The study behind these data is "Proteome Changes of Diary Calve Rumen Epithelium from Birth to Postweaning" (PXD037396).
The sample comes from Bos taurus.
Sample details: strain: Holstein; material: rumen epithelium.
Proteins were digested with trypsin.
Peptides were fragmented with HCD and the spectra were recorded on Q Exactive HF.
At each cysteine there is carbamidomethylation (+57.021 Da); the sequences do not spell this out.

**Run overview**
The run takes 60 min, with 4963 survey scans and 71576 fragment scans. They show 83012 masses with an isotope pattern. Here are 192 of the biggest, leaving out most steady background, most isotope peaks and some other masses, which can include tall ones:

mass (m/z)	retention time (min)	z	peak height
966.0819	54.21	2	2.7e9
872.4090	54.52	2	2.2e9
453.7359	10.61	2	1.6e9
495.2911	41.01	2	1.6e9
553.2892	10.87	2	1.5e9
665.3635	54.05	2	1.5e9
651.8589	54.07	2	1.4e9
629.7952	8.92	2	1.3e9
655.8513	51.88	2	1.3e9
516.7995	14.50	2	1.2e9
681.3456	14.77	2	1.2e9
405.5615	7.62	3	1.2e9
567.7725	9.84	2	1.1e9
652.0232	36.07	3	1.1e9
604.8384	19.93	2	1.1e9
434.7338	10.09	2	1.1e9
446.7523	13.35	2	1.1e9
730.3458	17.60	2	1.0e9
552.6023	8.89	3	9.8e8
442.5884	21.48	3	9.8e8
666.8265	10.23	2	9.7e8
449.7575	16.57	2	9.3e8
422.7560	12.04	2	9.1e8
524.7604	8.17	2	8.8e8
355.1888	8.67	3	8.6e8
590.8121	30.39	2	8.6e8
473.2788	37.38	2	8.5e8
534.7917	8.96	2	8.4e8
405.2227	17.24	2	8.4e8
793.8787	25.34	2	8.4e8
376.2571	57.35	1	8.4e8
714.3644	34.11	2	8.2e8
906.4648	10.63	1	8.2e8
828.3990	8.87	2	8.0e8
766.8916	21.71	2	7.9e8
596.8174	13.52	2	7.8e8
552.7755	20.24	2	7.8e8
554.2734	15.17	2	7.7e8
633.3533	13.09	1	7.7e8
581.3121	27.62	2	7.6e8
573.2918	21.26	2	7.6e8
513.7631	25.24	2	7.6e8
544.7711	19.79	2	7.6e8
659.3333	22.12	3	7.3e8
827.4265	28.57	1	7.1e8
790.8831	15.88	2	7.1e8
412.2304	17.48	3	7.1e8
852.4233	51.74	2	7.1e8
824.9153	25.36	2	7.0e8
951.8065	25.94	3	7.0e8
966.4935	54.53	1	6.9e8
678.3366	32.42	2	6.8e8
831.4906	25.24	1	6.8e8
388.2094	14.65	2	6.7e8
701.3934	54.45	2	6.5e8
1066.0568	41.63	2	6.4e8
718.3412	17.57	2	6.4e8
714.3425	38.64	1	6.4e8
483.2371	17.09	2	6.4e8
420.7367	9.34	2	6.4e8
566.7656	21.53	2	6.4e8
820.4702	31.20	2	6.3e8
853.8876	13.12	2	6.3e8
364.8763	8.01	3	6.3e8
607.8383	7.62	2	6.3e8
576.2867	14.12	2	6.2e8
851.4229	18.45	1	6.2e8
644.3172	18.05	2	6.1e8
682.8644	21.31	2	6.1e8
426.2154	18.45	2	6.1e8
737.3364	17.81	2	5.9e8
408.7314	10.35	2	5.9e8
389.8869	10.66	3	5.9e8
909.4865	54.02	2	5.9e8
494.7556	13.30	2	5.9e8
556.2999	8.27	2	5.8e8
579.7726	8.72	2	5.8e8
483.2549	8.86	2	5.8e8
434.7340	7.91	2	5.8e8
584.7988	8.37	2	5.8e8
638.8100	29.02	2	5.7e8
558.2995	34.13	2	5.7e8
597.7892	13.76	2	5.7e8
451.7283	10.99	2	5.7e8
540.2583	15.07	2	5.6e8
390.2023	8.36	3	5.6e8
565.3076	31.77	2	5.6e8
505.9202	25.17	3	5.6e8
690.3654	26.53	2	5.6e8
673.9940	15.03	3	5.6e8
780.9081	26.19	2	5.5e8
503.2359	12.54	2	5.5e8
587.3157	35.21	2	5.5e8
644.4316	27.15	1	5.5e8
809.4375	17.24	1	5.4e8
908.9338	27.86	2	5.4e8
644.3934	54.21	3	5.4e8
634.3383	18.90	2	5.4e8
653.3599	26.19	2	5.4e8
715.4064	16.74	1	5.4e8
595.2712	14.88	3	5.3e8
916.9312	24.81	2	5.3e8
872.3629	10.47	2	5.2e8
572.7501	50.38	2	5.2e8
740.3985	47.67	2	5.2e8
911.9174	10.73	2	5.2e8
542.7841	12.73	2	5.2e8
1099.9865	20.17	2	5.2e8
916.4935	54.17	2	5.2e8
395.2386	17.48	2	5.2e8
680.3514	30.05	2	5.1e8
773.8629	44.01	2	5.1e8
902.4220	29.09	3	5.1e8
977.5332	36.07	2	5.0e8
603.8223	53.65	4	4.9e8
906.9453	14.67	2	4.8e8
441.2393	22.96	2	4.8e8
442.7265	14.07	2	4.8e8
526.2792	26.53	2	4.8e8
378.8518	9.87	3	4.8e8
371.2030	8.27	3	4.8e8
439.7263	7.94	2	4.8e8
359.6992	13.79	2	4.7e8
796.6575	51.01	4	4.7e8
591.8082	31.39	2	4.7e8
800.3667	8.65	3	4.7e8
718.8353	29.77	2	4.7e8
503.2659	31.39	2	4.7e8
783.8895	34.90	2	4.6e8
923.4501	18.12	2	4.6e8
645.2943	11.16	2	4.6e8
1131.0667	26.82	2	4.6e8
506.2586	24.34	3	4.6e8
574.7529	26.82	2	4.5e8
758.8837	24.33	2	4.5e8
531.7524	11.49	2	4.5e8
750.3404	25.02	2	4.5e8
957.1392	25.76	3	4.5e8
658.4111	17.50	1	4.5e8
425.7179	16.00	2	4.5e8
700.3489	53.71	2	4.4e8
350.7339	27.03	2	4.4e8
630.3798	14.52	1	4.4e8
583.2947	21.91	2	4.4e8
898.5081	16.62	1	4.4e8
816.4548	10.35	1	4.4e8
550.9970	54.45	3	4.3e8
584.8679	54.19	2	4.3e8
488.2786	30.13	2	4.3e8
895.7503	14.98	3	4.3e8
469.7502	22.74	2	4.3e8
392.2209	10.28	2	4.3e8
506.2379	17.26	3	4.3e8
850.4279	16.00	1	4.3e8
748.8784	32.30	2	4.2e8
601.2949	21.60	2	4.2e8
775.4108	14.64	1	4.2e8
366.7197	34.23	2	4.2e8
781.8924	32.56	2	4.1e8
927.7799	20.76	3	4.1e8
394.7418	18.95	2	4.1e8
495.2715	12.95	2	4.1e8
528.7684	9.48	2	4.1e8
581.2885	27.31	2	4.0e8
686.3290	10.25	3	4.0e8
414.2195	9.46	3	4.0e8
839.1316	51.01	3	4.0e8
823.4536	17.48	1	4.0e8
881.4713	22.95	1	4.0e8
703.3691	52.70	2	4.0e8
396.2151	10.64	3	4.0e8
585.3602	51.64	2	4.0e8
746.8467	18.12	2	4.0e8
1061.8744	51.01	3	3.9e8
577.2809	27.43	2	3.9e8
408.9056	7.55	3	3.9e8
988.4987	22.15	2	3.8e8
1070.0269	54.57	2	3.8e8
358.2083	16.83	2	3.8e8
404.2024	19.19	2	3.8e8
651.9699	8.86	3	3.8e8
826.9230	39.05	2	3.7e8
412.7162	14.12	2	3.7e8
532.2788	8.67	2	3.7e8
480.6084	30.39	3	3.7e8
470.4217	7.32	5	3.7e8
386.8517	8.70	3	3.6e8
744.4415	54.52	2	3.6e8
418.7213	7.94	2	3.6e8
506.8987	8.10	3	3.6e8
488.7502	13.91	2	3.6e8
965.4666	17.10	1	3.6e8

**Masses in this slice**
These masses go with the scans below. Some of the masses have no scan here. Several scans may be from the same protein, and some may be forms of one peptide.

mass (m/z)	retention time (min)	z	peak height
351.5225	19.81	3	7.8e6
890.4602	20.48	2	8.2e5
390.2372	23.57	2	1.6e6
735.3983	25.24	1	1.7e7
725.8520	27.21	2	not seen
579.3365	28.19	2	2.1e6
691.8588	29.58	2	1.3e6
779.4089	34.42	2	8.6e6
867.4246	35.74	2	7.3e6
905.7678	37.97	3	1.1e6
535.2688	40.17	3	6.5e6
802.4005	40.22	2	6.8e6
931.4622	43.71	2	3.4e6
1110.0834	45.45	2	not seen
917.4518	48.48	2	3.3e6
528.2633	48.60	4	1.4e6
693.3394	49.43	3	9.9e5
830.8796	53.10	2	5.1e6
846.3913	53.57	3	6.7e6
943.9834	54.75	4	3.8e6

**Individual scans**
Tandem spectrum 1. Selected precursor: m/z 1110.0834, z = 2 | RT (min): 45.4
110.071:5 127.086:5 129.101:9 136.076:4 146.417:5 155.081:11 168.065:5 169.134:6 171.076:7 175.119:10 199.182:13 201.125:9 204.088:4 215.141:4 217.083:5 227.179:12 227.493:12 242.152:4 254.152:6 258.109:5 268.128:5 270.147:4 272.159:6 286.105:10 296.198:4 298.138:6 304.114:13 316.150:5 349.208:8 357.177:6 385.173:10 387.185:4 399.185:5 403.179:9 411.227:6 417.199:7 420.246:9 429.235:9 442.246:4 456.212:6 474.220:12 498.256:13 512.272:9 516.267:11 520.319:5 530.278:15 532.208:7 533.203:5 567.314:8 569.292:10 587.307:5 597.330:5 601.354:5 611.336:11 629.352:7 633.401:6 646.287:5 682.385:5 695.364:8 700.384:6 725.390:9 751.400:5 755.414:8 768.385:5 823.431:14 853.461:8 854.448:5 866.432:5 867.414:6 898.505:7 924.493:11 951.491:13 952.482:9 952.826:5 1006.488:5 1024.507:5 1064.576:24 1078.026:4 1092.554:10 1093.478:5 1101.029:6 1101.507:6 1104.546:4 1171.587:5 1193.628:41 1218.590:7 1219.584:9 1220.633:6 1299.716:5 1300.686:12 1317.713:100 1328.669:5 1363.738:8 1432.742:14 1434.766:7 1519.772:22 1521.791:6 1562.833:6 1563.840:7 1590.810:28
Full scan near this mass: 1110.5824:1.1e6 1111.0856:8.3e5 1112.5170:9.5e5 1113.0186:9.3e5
Top candidate: LLSDTVASDPGVLQQQFATTK (prob. 0.99)
Protein: Microtubule actin crosslinking factor 1 (MACF1, A0AAA9S484)
Identified fragments:
- y_3, 349.208
- y_4, 420.246
- y_5, 567.314
- y_6, 695.364
- y_7, 823.431
- y_8, 951.491
- y_9, 1064.576
- y_12, 1317.713
- y_13, 1432.742
- y_14, 1519.772
- y_15, 1590.810
- b_2, 227.179
- b_4, 429.235
- b_5, 530.278
- b_6, 629.352
- b_7, 700.384
- y_1-H2O, 129.101
- y_12-H2O, 1299.716
- y_12-NH3, 1300.686
- b_3-H2O, 296.198
- b_4-H2O, 411.227
- b_5-H2O, 512.272
- b_6-H2O, 611.336
- b_7-H2O, 682.385
- a_2, 199.182
- a_6, 601.354
- int PG-CO, 127.086
- int PG, 155.081
- int LS, 201.125
- int DT, 217.083
- int LQ, 242.152
- int PGV, 254.152
- int TVA, 272.159
- int SDT-H2O, 286.105
- int LSD-H2O, 298.138
- int SDT, 304.114
- int LSD, 316.150
- int DTVA, 387.185
- int LSDT, 417.199

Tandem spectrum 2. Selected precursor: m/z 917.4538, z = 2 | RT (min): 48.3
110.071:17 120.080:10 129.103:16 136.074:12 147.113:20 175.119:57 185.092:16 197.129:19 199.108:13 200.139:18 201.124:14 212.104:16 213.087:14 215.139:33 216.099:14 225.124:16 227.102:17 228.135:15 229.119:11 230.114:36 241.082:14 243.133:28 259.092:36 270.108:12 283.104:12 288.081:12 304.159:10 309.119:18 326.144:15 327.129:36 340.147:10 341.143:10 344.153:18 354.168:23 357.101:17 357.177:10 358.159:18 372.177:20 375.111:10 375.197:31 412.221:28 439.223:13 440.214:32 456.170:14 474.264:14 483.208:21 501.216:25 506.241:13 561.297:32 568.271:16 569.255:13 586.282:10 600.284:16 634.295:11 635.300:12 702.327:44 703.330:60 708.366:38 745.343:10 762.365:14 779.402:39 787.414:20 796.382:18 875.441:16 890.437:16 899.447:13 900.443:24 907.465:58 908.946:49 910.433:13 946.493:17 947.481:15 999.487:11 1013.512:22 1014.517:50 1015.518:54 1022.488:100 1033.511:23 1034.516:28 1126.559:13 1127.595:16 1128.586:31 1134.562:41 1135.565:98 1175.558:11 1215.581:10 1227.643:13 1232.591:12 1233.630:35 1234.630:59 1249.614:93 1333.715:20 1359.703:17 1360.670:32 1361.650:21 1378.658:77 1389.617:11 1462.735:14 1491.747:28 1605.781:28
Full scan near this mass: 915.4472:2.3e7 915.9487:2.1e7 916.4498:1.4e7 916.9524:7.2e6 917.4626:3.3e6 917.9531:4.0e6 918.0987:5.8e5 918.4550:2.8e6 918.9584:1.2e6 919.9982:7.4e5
Top candidate: ELEEVVTSALQQETEK via the M+1 peak (prob. 0.75)
Protein: Microtubule actin crosslinking factor 1 (MACF1, A0AAA9S484), if the peptide is right
Identified fragments:
- y_1, 147.113
- y_4, 506.241
- y_5, 634.295
- y_6, 762.365
- y_7, 875.441
- y_8, 946.493
- y_9, 1033.511
- y_10, 1134.562
- y_11, 1233.630
- b_2, 243.133
- b_3, 372.177
- b_4, 501.216
- b_5, 600.284
- y_1-H2O, 129.103
- y_6-NH3, 745.343
- y_9-H2O, 1015.518
- b_2-H2O, 225.124
- b_3-H2O, 354.168
- b_4-H2O, 483.208
- a_2, 215.139
- y_5 isotope, 635.300
- y_9 isotope, 1034.516
- y_10 isotope, 1135.565
- y_11 isotope, 1234.630

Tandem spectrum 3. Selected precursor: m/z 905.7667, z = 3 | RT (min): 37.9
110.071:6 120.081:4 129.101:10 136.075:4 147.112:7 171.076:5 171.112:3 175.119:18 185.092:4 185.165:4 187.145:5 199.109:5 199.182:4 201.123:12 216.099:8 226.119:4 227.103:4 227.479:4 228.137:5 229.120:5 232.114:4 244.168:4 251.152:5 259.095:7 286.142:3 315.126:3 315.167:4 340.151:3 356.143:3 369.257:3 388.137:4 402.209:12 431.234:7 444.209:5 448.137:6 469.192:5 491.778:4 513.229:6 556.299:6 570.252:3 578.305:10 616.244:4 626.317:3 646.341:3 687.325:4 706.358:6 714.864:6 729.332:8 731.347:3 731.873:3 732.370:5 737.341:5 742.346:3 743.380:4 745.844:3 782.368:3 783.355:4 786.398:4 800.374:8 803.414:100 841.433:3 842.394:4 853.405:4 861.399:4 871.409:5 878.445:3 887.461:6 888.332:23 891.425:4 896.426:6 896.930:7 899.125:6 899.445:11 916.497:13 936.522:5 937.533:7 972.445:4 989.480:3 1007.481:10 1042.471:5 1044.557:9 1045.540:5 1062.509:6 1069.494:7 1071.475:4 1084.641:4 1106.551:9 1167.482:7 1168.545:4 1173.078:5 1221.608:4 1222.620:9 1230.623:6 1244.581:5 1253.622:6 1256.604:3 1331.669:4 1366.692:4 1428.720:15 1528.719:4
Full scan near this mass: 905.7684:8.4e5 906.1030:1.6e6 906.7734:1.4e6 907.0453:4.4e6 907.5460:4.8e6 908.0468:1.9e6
Top candidate: EVEEELAASGGQSPTGEQIPQFQQR (prob. 0.99)
Protein: Microtubule actin crosslinking factor 1 (MACF1, A0AAA9S484)
Identified fragments:
- y_1, 175.119
- y_3, 431.234
- y_4, 578.305
- y_5, 706.358
- y_6, 803.414
- y_6++, 402.209
- y_7, 916.497
- y_8, 1044.557
- y_10, 1230.623
- y_11, 1331.669
- y_12, 1428.720
- y_12++, 714.864
- b_2, 229.120
- b_5, 616.244
- b_6, 729.332
- b_7, 800.374
- b_8, 871.409
- b_3-H2O, 340.151
- b_4-H2O, 469.192
- a_2, 201.123
- int PT-CO, 171.112
- int SP, 185.092
- int PT, 199.109
- int QS, 216.099
- int PQ, 226.119
- int SPT, 286.142
- int EEE, 388.137
- int PTGEQ, 513.229
- int PTGEQI, 626.317
- imm F, 120.081

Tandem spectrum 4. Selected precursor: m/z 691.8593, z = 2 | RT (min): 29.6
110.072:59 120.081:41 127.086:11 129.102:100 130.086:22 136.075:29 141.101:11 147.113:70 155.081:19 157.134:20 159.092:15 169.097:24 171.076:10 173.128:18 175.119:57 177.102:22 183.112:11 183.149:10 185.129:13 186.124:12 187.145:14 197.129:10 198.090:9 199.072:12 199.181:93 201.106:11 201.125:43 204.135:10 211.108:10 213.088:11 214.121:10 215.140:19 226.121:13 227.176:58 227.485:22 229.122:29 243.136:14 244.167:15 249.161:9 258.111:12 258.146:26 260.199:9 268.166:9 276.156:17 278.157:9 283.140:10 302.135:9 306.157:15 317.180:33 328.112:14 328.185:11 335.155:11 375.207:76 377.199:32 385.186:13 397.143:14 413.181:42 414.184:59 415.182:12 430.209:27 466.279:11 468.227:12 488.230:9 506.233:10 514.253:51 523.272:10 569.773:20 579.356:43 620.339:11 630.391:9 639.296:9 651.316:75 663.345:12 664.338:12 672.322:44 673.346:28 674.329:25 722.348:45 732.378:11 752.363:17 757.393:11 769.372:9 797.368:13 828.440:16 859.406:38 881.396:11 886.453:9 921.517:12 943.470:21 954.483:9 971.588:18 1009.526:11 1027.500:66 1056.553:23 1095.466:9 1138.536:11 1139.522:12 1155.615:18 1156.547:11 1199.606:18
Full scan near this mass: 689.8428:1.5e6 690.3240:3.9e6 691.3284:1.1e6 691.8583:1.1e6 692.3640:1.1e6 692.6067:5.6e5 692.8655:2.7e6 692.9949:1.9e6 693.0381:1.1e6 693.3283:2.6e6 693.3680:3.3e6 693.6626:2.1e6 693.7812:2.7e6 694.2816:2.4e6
Top candidate: ILEPAHAPFMEK (prob. 0.99)
Protein: Microtubule actin crosslinking factor 1 (MACF1, A0AAA9S484)
Identified fragments:
- y_1, 147.113
- y_2, 276.156
- y_5, 651.316
- y_6, 722.348
- y_7, 859.406
- y_7++, 430.209
- y_9, 1027.500
- y_9++, 514.253
- y_10, 1156.547
- b_2, 227.176
- y_1-H2O, 129.102
- y_1-NH3, 130.086
- y_2-H2O, 258.146
- y_10-H2O, 1138.536
- y_10-NH3, 1139.522
- y_10-H2O++, 569.773
- a_2, 199.181
- int PAH, 306.157
- imm H, 110.072
- imm F, 120.081

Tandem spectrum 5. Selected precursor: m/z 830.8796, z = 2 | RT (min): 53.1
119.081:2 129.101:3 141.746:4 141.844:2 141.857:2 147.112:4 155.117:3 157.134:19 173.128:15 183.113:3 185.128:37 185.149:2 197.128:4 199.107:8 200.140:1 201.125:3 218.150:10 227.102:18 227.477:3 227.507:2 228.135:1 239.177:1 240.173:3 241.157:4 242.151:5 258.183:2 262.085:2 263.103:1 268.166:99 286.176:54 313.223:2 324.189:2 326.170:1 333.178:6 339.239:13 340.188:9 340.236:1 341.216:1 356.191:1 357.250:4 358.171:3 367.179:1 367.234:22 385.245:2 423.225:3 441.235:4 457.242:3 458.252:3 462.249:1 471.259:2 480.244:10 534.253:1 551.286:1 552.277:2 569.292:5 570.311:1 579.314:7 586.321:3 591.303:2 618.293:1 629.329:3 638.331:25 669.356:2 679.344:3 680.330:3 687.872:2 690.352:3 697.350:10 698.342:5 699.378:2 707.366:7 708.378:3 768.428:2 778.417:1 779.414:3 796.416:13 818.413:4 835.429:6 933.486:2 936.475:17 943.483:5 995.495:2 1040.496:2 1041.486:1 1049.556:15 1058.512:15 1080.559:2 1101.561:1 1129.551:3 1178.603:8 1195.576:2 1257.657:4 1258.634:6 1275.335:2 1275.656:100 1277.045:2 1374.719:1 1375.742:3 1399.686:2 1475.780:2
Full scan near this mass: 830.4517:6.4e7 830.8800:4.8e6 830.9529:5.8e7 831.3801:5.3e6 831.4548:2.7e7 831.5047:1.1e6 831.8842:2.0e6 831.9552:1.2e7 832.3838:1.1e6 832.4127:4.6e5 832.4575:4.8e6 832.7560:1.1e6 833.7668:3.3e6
Top candidate: TCGFDFTGAIEDISK (prob. 0.90)
Protein: Aspartate aminotransferase, mitochondrial (GOT2, P12344)
Identified fragments:
- y_1, 147.112
- y_4, 462.249
- y_5, 591.303
- y_9, 933.486
- y_10, 1080.559
- y_11, 1195.576
- y_13, 1399.686
- b_2, 262.085
- y_1-H2O, 129.101
Further peaks fit a co-eluting peptide: ALTVPELTQQVFDAK, 2+, precursor 830.45. Ions: b_2 185.128, y_2 218.150, b_3 286.176, y_3 333.178, b_4 385.245, y_4 480.244, y_5 579.314, y_6 707.366, y_7 835.429, y_8 936.475, y_9 1049.556, y_10 1178.603, y_11 1275.656, y_12 1374.719

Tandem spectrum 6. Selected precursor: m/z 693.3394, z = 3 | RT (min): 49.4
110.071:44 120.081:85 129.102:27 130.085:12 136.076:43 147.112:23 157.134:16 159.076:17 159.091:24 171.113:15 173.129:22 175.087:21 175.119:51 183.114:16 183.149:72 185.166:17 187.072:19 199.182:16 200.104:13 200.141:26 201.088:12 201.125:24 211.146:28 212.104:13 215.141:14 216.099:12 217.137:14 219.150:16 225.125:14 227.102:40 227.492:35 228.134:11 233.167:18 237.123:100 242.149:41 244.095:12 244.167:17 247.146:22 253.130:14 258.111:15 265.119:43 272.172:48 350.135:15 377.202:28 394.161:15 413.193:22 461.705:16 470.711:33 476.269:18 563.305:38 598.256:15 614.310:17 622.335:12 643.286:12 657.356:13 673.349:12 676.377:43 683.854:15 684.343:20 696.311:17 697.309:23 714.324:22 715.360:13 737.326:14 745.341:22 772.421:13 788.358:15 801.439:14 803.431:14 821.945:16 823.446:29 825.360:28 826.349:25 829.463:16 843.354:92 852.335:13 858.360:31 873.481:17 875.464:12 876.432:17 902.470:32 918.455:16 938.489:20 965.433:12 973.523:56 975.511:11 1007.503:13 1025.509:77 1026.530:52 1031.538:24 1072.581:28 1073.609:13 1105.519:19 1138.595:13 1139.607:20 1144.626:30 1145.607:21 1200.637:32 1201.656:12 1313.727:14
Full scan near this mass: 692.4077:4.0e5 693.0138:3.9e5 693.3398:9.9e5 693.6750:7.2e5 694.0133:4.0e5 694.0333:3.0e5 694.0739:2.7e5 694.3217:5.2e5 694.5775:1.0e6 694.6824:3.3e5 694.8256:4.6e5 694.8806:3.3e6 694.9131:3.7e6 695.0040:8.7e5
Top candidate: QFHETAEPISDFLSVTEK (prob. 0.99)
Protein: Microtubule actin crosslinking factor 1 (MACF1, A0AAA9S484)
Identified fragments:
- y_1, 147.112
- y_3, 377.202
- y_4, 476.269
- y_5, 563.305
- y_6, 676.377
- y_7, 823.446
- y_8, 938.489
- y_9, 1025.509
- y_10, 1138.595
- b_3, 413.193
- b_5, 643.286
- b_6, 714.324
- b_7, 843.354
- b_8++, 470.711
- y_1-H2O, 129.102
- y_1-NH3, 130.085
- y_9-H2O, 1007.503
- b_6-H2O, 696.311
- b_7-H2O, 825.360
- b_7-NH3, 826.349
- b_8-H2O++, 461.705
- int SDF, 350.135
- int PISDFL, 673.349
- imm H, 110.071
- imm F, 120.081

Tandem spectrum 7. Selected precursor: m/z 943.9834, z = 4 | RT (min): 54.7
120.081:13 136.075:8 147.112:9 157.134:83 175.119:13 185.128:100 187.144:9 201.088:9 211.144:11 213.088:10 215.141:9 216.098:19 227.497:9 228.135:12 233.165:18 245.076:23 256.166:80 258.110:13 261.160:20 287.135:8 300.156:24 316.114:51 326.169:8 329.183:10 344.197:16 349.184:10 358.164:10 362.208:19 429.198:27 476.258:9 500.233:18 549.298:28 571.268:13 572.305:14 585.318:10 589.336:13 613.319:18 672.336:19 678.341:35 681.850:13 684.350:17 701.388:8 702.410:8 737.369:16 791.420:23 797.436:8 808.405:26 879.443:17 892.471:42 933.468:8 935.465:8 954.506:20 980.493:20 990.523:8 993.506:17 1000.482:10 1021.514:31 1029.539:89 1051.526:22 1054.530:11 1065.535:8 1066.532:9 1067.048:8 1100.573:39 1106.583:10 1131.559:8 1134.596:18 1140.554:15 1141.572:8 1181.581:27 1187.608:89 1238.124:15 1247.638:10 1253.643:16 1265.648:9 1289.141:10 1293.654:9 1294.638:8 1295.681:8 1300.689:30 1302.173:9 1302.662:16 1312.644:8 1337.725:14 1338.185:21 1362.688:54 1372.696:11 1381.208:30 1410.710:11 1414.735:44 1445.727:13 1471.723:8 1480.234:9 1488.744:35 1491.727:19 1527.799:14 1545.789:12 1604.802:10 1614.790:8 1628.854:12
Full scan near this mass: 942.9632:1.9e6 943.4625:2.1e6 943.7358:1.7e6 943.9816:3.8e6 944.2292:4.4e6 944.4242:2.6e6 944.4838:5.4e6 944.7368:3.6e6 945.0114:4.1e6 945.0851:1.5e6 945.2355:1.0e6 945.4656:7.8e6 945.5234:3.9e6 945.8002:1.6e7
Top candidate: ALALDEAISQSAQITEFHDKIEPMLETLESLSSR (prob. 0.99)
Protein: Microtubule actin crosslinking factor 1 (MACF1, A0AAA9S484)
Identified fragments:
- y_1, 175.119
- y_3, 349.184
- y_5, 549.298
- y_6, 678.341
- y_7, 791.420
- y_8, 892.471
- y_9, 1021.514
- y_10, 1134.596
- y_11, 1265.648
- y_12, 1362.688
- y_12++, 681.850
- y_13, 1491.727
- y_14, 1604.802
- y_18++, 1066.532
- y_20++, 1181.581
- y_21++, 1238.124
- y_22++, 1302.173
- y_24++, 1381.208
- y_26++, 1488.744
- b_2, 185.128
- b_3, 256.166
- b_6, 613.319
- b_7, 684.350
- b_8, 797.436
- b_21++, 1141.572
- y_11-H2O, 1247.638
- y_13-H2O++, 737.369
- y_22-NH3++, 1293.654
- y_24-NH3++, 1372.696
- y_26-NH3++, 1480.234
- a_2, 157.134
- int IT-CO, 187.144
- int EA, 201.088
- int IT, 215.141
- int SQ, 216.098
- int DE, 245.076
- int QSA, 287.135
- int ALD, 300.156
- int DEA, 316.114
- int ISQ, 329.183
- int ALDE, 429.198
- imm F, 120.081

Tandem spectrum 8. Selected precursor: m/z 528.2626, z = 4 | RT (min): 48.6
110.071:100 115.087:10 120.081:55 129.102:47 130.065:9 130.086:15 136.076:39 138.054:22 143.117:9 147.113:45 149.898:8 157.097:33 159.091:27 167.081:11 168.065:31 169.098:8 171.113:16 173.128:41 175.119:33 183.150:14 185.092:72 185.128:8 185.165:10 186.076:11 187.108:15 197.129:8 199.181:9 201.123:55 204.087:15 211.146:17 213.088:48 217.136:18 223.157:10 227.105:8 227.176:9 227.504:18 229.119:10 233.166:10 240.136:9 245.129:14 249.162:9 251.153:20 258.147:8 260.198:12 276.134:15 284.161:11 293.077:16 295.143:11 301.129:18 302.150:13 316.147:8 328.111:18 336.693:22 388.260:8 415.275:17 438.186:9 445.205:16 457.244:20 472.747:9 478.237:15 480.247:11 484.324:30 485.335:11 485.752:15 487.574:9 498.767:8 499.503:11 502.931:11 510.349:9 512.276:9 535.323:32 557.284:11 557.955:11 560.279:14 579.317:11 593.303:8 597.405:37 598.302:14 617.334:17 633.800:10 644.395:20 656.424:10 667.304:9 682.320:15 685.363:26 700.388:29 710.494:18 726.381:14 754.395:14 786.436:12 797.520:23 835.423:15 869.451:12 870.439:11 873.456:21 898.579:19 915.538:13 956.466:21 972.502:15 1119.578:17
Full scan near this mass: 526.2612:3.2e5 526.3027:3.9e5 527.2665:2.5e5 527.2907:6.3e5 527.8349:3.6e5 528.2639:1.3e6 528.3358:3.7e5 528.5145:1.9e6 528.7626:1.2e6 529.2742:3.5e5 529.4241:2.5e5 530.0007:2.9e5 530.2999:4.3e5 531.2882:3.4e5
Top candidate: DPDIYHHLFWNHFQIK (prob. 0.99)
Protein: Cytidine monophosphate-N-acetylneuraminic acid hydroxylase (CMAH, A0AAA9S174)
Identified fragments:
- y_1, 147.113
- y_2, 260.198
- y_3, 388.260
- y_4, 535.323
- y_5++, 336.693
- y_6, 786.436
- y_7, 972.502
- y_8, 1119.578
- y_10++, 685.363
- y_10+++, 457.244
- y_11+++, 502.931
- y_12++, 835.423
- y_12+++, 557.284
- y_15++++, 499.503
- b_2, 213.088
- b_3, 328.111
- y_1-H2O, 129.102
- y_1-NH3, 130.086
- y_7-NH3++, 478.237
- a_2, 185.092
- int YHH, 438.186
- imm H, 110.071
- imm F, 120.081
- imm Y, 136.076
- imm W, 159.091

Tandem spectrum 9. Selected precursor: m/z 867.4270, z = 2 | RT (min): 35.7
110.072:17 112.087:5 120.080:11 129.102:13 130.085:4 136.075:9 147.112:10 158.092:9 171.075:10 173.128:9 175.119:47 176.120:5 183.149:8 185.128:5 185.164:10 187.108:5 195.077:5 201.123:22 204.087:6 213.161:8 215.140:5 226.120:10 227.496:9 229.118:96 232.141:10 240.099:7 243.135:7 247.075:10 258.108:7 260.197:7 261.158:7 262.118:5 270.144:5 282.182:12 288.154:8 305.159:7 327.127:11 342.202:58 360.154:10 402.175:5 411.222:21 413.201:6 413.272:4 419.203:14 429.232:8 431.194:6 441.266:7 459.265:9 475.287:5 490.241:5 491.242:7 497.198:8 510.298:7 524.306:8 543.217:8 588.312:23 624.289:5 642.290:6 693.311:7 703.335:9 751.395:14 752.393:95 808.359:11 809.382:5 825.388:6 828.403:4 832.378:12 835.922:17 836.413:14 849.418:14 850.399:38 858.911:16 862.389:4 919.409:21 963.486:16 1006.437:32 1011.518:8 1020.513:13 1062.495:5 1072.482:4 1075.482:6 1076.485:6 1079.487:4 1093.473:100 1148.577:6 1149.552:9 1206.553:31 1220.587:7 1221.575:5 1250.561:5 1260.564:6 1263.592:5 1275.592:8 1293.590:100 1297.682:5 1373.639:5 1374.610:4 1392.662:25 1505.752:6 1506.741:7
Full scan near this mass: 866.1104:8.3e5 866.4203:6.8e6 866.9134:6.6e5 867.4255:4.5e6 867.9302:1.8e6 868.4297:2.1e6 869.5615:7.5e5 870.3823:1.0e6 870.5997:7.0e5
Top candidate: VELVSISSSEDEGNLR (prob. 0.99)
Protein: Microtubule actin crosslinking factor 1 (MACF1, A0AAA9S484)
Identified fragments:
- y_1, 175.119
- y_4, 459.265
- y_5, 588.312
- y_6, 703.335
- y_7, 832.378
- y_8, 919.409
- y_9, 1006.437
- y_10, 1093.473
- y_11, 1206.553
- y_12, 1293.590
- y_13, 1392.662
- y_14, 1505.752
- b_2, 229.118
- b_3, 342.202
- b_4, 441.266
- b_12, 1275.592
- y_1-NH3, 158.092
- y_15-NH3++, 809.382
- b_5-H2O, 510.298
- a_2, 201.123
- a_4, 413.272
- prec-NH3++, 858.911
- int LV-CO, 185.164
- int VS, 187.108
- int LV, 213.161
- int EL-CO, 215.140
- int EL, 243.135
- int SIS-H2O, 270.144
- int SIS, 288.154
- int ELVS, 429.232
- imm R-NH3, 112.087
- y_1 isotope, 176.120

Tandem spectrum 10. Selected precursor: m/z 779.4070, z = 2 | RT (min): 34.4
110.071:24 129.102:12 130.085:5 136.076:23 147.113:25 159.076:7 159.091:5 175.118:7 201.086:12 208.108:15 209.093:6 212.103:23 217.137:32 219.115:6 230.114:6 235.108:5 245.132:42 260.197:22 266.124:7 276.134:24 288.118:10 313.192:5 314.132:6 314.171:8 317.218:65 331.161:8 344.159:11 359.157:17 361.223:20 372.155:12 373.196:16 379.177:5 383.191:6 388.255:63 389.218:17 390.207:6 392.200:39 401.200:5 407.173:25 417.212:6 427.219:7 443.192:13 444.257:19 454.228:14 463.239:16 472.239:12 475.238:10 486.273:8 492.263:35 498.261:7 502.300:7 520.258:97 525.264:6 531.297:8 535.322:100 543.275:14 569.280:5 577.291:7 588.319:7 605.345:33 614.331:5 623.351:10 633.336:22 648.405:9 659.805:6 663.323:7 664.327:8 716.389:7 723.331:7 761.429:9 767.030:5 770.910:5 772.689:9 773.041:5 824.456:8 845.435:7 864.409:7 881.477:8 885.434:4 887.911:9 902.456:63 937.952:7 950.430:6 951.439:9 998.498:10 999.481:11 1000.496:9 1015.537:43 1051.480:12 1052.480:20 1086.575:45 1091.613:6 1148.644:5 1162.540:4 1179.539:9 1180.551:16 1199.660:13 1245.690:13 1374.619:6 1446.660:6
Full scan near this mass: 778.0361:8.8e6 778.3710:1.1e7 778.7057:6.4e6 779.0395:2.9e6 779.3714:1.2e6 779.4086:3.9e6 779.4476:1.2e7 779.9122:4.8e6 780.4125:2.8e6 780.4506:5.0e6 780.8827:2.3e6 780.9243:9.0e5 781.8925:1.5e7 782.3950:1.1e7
Top candidate: ASAELALGENNEVLK (prob. 0.99)
Protein: Aspartate aminotransferase, mitochondrial (GOT2, P12344)
Identified fragments:
- y_1, 147.113
- y_2, 260.197
- y_6, 716.389
- y_7, 845.435
- y_8, 902.456
- y_9, 1015.537
- y_10, 1086.575
- y_11, 1199.660
- b_2, 159.076
- b_3, 230.114
- b_4, 359.157
- b_5, 472.239
- b_6, 543.275
- y_1-H2O, 129.102
- y_1-NH3, 130.085
- y_8-NH3, 885.434
- b_3-H2O, 212.103
- b_5-H2O, 454.228
- b_6-H2O, 525.264
- a_4, 331.161
- int SAE, 288.118
- int AEL, 314.171
- int SAEL, 401.200
Further peaks fit a co-eluting peptide: QPYAVSELAGHQTSAESWGTGR, 3+, precursor 778.03. Ions: y_1 175.118, y_4 390.207, y_6 663.323, y_9 950.430, y_10 1051.480, y_11 1179.539

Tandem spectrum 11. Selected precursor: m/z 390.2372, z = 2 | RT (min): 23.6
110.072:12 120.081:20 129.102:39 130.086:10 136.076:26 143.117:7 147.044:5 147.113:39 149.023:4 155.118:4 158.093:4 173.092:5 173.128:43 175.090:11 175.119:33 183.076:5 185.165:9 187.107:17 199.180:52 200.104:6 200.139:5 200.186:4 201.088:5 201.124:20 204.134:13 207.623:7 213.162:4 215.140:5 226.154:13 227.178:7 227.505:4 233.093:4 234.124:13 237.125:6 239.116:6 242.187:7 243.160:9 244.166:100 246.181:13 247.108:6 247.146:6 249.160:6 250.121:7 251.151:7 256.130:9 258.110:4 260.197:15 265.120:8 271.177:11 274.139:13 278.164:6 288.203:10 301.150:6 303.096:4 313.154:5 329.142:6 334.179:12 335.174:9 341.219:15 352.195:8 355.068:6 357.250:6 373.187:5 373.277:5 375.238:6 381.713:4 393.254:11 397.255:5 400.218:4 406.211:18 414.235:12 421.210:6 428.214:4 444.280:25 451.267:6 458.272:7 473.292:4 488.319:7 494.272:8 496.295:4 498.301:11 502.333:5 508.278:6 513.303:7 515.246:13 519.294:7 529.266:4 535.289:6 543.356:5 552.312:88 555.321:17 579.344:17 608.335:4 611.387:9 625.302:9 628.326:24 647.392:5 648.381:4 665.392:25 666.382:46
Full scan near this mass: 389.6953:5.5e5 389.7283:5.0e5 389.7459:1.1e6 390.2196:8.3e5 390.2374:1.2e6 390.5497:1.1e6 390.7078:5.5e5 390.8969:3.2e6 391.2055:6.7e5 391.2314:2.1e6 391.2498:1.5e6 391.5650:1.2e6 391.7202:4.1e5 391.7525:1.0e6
Top candidate: LSSVFVK (prob. 0.98)
Protein: Microtubule actin crosslinking factor 1 (MACF1, A0AAA9S484)
Identified fragments:
- y_1, 147.113
- y_2, 246.181
- y_3, 393.254
- y_6, 666.382
- b_2, 201.124
- y_1-H2O, 129.102
- y_1-NH3, 130.086
- y_3-H2O, 375.238
- a_2, 173.128
- imm F, 120.081

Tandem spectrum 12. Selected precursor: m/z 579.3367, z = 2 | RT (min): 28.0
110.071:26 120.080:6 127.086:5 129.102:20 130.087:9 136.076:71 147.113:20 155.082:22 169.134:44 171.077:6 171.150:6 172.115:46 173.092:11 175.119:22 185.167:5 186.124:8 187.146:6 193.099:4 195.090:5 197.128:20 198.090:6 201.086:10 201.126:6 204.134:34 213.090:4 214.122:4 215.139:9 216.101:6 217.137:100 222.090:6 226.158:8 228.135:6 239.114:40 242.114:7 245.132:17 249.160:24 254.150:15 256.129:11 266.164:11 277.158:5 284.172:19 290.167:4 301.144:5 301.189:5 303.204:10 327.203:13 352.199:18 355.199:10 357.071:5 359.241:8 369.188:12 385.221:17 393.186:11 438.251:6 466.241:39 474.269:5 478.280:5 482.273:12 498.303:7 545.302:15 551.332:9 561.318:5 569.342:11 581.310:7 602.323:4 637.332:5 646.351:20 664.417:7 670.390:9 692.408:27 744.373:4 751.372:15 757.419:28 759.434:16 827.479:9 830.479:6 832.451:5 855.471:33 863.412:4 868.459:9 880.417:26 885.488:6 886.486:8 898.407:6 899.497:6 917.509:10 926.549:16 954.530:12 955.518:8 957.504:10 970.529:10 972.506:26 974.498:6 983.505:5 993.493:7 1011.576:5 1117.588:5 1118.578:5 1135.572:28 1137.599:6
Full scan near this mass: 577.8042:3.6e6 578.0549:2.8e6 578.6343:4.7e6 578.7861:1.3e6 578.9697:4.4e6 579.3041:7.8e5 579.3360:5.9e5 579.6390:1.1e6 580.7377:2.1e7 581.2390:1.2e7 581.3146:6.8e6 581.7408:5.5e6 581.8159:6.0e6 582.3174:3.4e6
Top candidate: RPDIPIYVGK (prob. 0.99)
Protein: Cytidine monophosphate-N-acetylneuraminic acid hydroxylase (CMAH, A0AAA9S174)
Identified fragments:
- y_1, 147.113
- y_2, 204.134
- y_3, 303.204
- b_3, 369.188
- b_4, 482.273
- b_5++, 290.167
- b_6, 692.408
- b_7, 855.471
- b_8, 954.530
- b_9, 1011.576
- y_1-H2O, 129.102
- y_1-NH3, 130.087
- y_2-H2O, 186.124
- b_5-H2O, 561.318
- a_6, 664.417
- a_7, 827.479
- a_8, 926.549
- imm Y, 136.076

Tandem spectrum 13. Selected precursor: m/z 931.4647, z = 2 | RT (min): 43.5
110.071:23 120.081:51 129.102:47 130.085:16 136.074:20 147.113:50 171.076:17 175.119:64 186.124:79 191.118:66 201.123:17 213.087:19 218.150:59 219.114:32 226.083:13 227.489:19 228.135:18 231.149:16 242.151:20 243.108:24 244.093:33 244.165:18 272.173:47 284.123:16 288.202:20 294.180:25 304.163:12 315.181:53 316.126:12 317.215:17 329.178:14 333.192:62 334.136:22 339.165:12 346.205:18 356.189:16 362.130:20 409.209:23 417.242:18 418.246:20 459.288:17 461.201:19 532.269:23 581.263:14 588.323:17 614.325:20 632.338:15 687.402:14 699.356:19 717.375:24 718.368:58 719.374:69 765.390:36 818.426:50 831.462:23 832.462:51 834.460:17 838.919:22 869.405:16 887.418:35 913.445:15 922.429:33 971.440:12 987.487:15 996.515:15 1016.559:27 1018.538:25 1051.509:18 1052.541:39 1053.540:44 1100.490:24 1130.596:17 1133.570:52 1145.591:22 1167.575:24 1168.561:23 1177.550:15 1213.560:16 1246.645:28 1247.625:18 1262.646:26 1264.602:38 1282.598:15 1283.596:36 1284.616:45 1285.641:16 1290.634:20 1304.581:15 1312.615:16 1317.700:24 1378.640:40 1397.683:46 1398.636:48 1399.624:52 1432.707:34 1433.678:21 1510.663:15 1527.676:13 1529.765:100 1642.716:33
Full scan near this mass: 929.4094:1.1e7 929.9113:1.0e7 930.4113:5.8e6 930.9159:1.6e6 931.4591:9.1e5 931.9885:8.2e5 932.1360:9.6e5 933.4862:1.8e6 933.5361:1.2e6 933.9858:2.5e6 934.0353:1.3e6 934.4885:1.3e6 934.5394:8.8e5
Top candidate: AGINQNMDSITEELQAK (prob. 0.90)
Protein: Microtubule actin crosslinking factor 1 (MACF1, A0AAA9S484)
Identified fragments:
- y_1, 147.113
- y_2, 218.150
- y_3, 346.205
- y_4, 459.288
- y_6, 717.375
- y_7, 818.426
- y_9, 1018.538
- y_10, 1133.570
- y_11, 1264.602
- y_12, 1378.640
- b_3, 242.151
- b_4, 356.189
- y_1-H2O, 129.102
- y_1-NH3, 130.085
- y_2-NH3, 201.123
- y_3-NH3, 329.178
- y_6-H2O, 699.356
- y_16-NH3++, 887.418
- b_4-NH3, 339.165
- b_6-NH3, 581.263
- prec-H2O++, 922.429
Further peaks fit a co-eluting peptide: GKFPDATETDLQELVAK, 2+, precursor 931.49. Ions: b_2 186.124, y_3 317.215, b_3 333.192, y_6 687.402, y_9 1016.559, y_11 1246.645, y_13 1432.707, y_14 1529.765

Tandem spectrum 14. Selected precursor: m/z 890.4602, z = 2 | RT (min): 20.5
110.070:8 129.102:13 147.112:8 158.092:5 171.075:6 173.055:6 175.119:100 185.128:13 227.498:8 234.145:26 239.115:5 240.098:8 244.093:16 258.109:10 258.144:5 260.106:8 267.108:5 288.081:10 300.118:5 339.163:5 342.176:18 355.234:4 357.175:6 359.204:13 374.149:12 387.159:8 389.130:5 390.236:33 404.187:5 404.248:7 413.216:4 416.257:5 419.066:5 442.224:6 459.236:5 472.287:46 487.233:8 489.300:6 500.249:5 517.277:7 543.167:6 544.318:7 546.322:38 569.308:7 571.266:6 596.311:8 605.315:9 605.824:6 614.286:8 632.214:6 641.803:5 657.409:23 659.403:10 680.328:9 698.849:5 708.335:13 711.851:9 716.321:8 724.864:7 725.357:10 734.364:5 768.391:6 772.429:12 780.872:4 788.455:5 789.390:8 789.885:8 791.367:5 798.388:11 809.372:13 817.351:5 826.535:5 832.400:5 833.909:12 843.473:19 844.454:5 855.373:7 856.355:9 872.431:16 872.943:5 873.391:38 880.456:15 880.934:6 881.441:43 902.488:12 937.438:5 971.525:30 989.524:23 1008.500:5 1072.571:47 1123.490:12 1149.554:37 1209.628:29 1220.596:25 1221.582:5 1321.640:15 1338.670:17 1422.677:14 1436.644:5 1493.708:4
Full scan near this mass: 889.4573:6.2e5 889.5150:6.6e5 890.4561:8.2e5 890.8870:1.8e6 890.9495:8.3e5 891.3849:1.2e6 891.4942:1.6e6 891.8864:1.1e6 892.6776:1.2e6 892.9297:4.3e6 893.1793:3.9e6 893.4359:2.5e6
Top candidate: IAEQEHTQADLQQLR (prob. 0.90)
Protein: Microtubule actin crosslinking factor 1 (MACF1, A0AAA9S484)
Identified fragments:
- y_1, 175.119
- y_3, 416.257
- y_4, 544.318
- y_5, 657.409
- y_6, 772.429
- y_7, 843.473
- y_8, 971.525
- y_9, 1072.571
- y_10, 1209.628
- y_10++, 605.315
- y_11, 1338.670
- y_13++, 798.388
- y_14++, 833.909
- b_2, 185.128
- b_4, 442.224
- b_5, 571.266
- b_6, 708.335
- b_7, 809.372
- b_8, 937.438
- b_10, 1123.490
- y_1-NH3, 158.092
- y_10-H2O++, 596.311
- y_11-NH3, 1321.640
- y_12-H2O++, 724.864
- y_12-NH3++, 725.357
- y_13-H2O++, 789.390
- y_13-NH3++, 789.885
- b_7-H2O, 791.367
- prec-H2O++, 881.441
- int HT, 239.115
- int EQ-H2O, 240.098
- int EQ, 258.109
- int EH, 267.108
- int DLQ, 357.175
- imm H, 110.070

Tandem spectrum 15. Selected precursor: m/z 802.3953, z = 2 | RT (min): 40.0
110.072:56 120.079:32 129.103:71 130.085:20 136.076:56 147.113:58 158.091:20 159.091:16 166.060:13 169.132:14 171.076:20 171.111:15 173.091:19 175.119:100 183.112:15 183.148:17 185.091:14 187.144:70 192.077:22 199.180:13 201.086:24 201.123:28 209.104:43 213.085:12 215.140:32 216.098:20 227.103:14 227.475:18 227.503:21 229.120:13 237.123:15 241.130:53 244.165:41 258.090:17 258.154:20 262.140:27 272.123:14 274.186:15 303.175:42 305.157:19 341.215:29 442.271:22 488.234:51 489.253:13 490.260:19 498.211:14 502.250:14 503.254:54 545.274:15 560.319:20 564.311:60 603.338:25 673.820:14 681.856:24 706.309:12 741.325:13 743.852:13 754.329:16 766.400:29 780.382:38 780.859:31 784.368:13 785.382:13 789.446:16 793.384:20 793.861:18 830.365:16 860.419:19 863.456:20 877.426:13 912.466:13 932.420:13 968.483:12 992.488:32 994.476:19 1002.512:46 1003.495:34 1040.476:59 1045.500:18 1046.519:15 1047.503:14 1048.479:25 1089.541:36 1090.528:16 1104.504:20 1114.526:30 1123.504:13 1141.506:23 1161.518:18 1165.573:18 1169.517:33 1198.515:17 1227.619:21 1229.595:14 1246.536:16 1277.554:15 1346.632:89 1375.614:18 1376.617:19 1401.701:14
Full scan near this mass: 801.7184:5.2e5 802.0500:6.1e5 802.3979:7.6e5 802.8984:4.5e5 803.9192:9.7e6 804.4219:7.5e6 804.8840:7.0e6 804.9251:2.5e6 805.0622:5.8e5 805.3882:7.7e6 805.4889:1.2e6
Top candidate: TRPCPEAIDEIFR (prob. 0.99)
Protein: CD9 antigen (CD9, P30932)
Identified fragments:
- y_1, 175.119
- y_4, 564.311
- y_7, 863.456
- y_8, 992.488
- y_9, 1089.541
- y_9++, 545.274
- y_11, 1346.632
- y_11++, 673.820
- b_2, 258.154
- b_6, 741.325
- b_9, 1040.476
- b_10, 1169.517
- y_1-NH3, 158.091
- y_2-NH3, 305.157
- y_8-NH3++, 488.234
- b_2-NH3, 241.130
- b_4-NH3, 498.211
- prec-H2O++, 793.384
- imm F, 120.079

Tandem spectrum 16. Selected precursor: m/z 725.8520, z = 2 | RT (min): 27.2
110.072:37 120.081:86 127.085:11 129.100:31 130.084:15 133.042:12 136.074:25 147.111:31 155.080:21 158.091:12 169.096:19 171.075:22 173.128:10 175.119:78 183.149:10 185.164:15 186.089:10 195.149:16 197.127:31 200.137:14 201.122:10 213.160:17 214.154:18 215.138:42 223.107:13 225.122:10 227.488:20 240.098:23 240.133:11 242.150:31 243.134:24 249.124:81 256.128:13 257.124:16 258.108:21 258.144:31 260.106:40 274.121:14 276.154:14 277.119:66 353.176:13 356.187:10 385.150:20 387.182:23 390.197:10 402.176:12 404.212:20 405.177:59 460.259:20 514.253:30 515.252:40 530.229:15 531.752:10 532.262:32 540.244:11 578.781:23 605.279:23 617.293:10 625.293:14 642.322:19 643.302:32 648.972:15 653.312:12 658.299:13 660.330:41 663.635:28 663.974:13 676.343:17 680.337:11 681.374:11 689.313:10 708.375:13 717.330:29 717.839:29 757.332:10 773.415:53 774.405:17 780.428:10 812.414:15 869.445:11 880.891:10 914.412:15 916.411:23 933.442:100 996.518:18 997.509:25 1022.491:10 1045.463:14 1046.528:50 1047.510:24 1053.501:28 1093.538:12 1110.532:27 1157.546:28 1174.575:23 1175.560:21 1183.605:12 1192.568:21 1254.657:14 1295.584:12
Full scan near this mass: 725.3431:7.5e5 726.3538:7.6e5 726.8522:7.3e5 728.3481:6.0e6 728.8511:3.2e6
Top candidate: FEQLCLQQQEK (prob. 0.99)
Protein: Microtubule actin crosslinking factor 1 (MACF1, A0AAA9S484)
Identified fragments:
- y_1, 147.111
- y_2, 276.154
- y_3, 404.212
- y_4, 532.262
- y_5, 660.330
- y_6, 773.415
- y_7, 933.442
- y_8, 1046.528
- y_9, 1174.575
- b_2, 277.119
- b_3, 405.177
- b_8, 1047.510
- b_9, 1175.560
- y_1-H2O, 129.100
- y_1-NH3, 130.084
- y_2-H2O, 258.144
- y_3-NH3, 387.182
- y_4-H2O, 514.253
- y_4-NH3, 515.252
- y_5-H2O, 642.322
- y_5-NH3, 643.302
- y_7-NH3, 916.411
- b_9-H2O, 1157.546
- a_2, 249.124
- prec-NH3++, 717.330
- int QL-CO, 214.154
- int EQ-H2O, 240.098
- int QL, 242.150
- int QQ, 257.124
- int EQ, 258.108
- int LC, 274.121
- imm F, 120.081
- imm C(cam), 133.042

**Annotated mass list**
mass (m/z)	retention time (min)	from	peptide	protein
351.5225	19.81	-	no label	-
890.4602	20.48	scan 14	IAEQEHTQADLQQLR	MACF1
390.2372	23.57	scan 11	LSSVFVK	MACF1
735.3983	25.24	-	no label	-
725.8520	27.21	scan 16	FEQLCLQQQEK	MACF1
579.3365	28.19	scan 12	RPDIPIYVGK	CMAH
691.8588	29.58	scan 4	ILEPAHAPFMEK	MACF1
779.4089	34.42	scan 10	ASAELALGENNEVLK	GOT2
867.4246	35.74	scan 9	VELVSISSSEDEGNLR	MACF1
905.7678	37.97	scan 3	EVEEELAASGGQSPTGEQIPQFQQR	MACF1
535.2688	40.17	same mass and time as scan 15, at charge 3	TRPCPEAIDEIFR	CD9
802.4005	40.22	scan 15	TRPCPEAIDEIFR	CD9
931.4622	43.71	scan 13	AGINQNMDSITEELQAK	MACF1
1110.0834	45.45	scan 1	LLSDTVASDPGVLQQQFATTK	MACF1
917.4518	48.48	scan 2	ELEEVVTSALQQETEK via the M+1 peak (uncertain)	MACF1, if the peptide is right
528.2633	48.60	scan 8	DPDIYHHLFWNHFQIK	CMAH
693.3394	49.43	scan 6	QFHETAEPISDFLSVTEK	MACF1
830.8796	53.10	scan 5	TCGFDFTGAIEDISK	GOT2
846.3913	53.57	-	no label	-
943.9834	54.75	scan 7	ALALDEAISQSAQITEFHDKIEPMLETLESLSSR	MACF1

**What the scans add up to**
- Scans 1, 3, 4, 6, 7, 9, 11, 13, 14 and 16: 10 peptides of Microtubule actin crosslinking factor 1 (MACF1, A0AAA9S484). These scans cover residues 530-545, 1049-1063, 3948-3968, 4125-4135, 4913-4929, 5380-5397, 5508-5514, 5612-5636, 5912-5945 and 6980-6991 of its 7426 residues. Scan 2 may belong here too.
- Scans 5 and 10: 2 peptides of Aspartate aminotransferase, mitochondrial (GOT2, P12344). These scans cover residues 108-122 and 186-200 of its 430 residues.
- Scans 8 and 12: 2 peptides of Cytidine monophosphate-N-acetylneuraminic acid hydroxylase (CMAH, A0AAA9S174). These scans cover residues 213-222 and 556-571 of its 587 residues.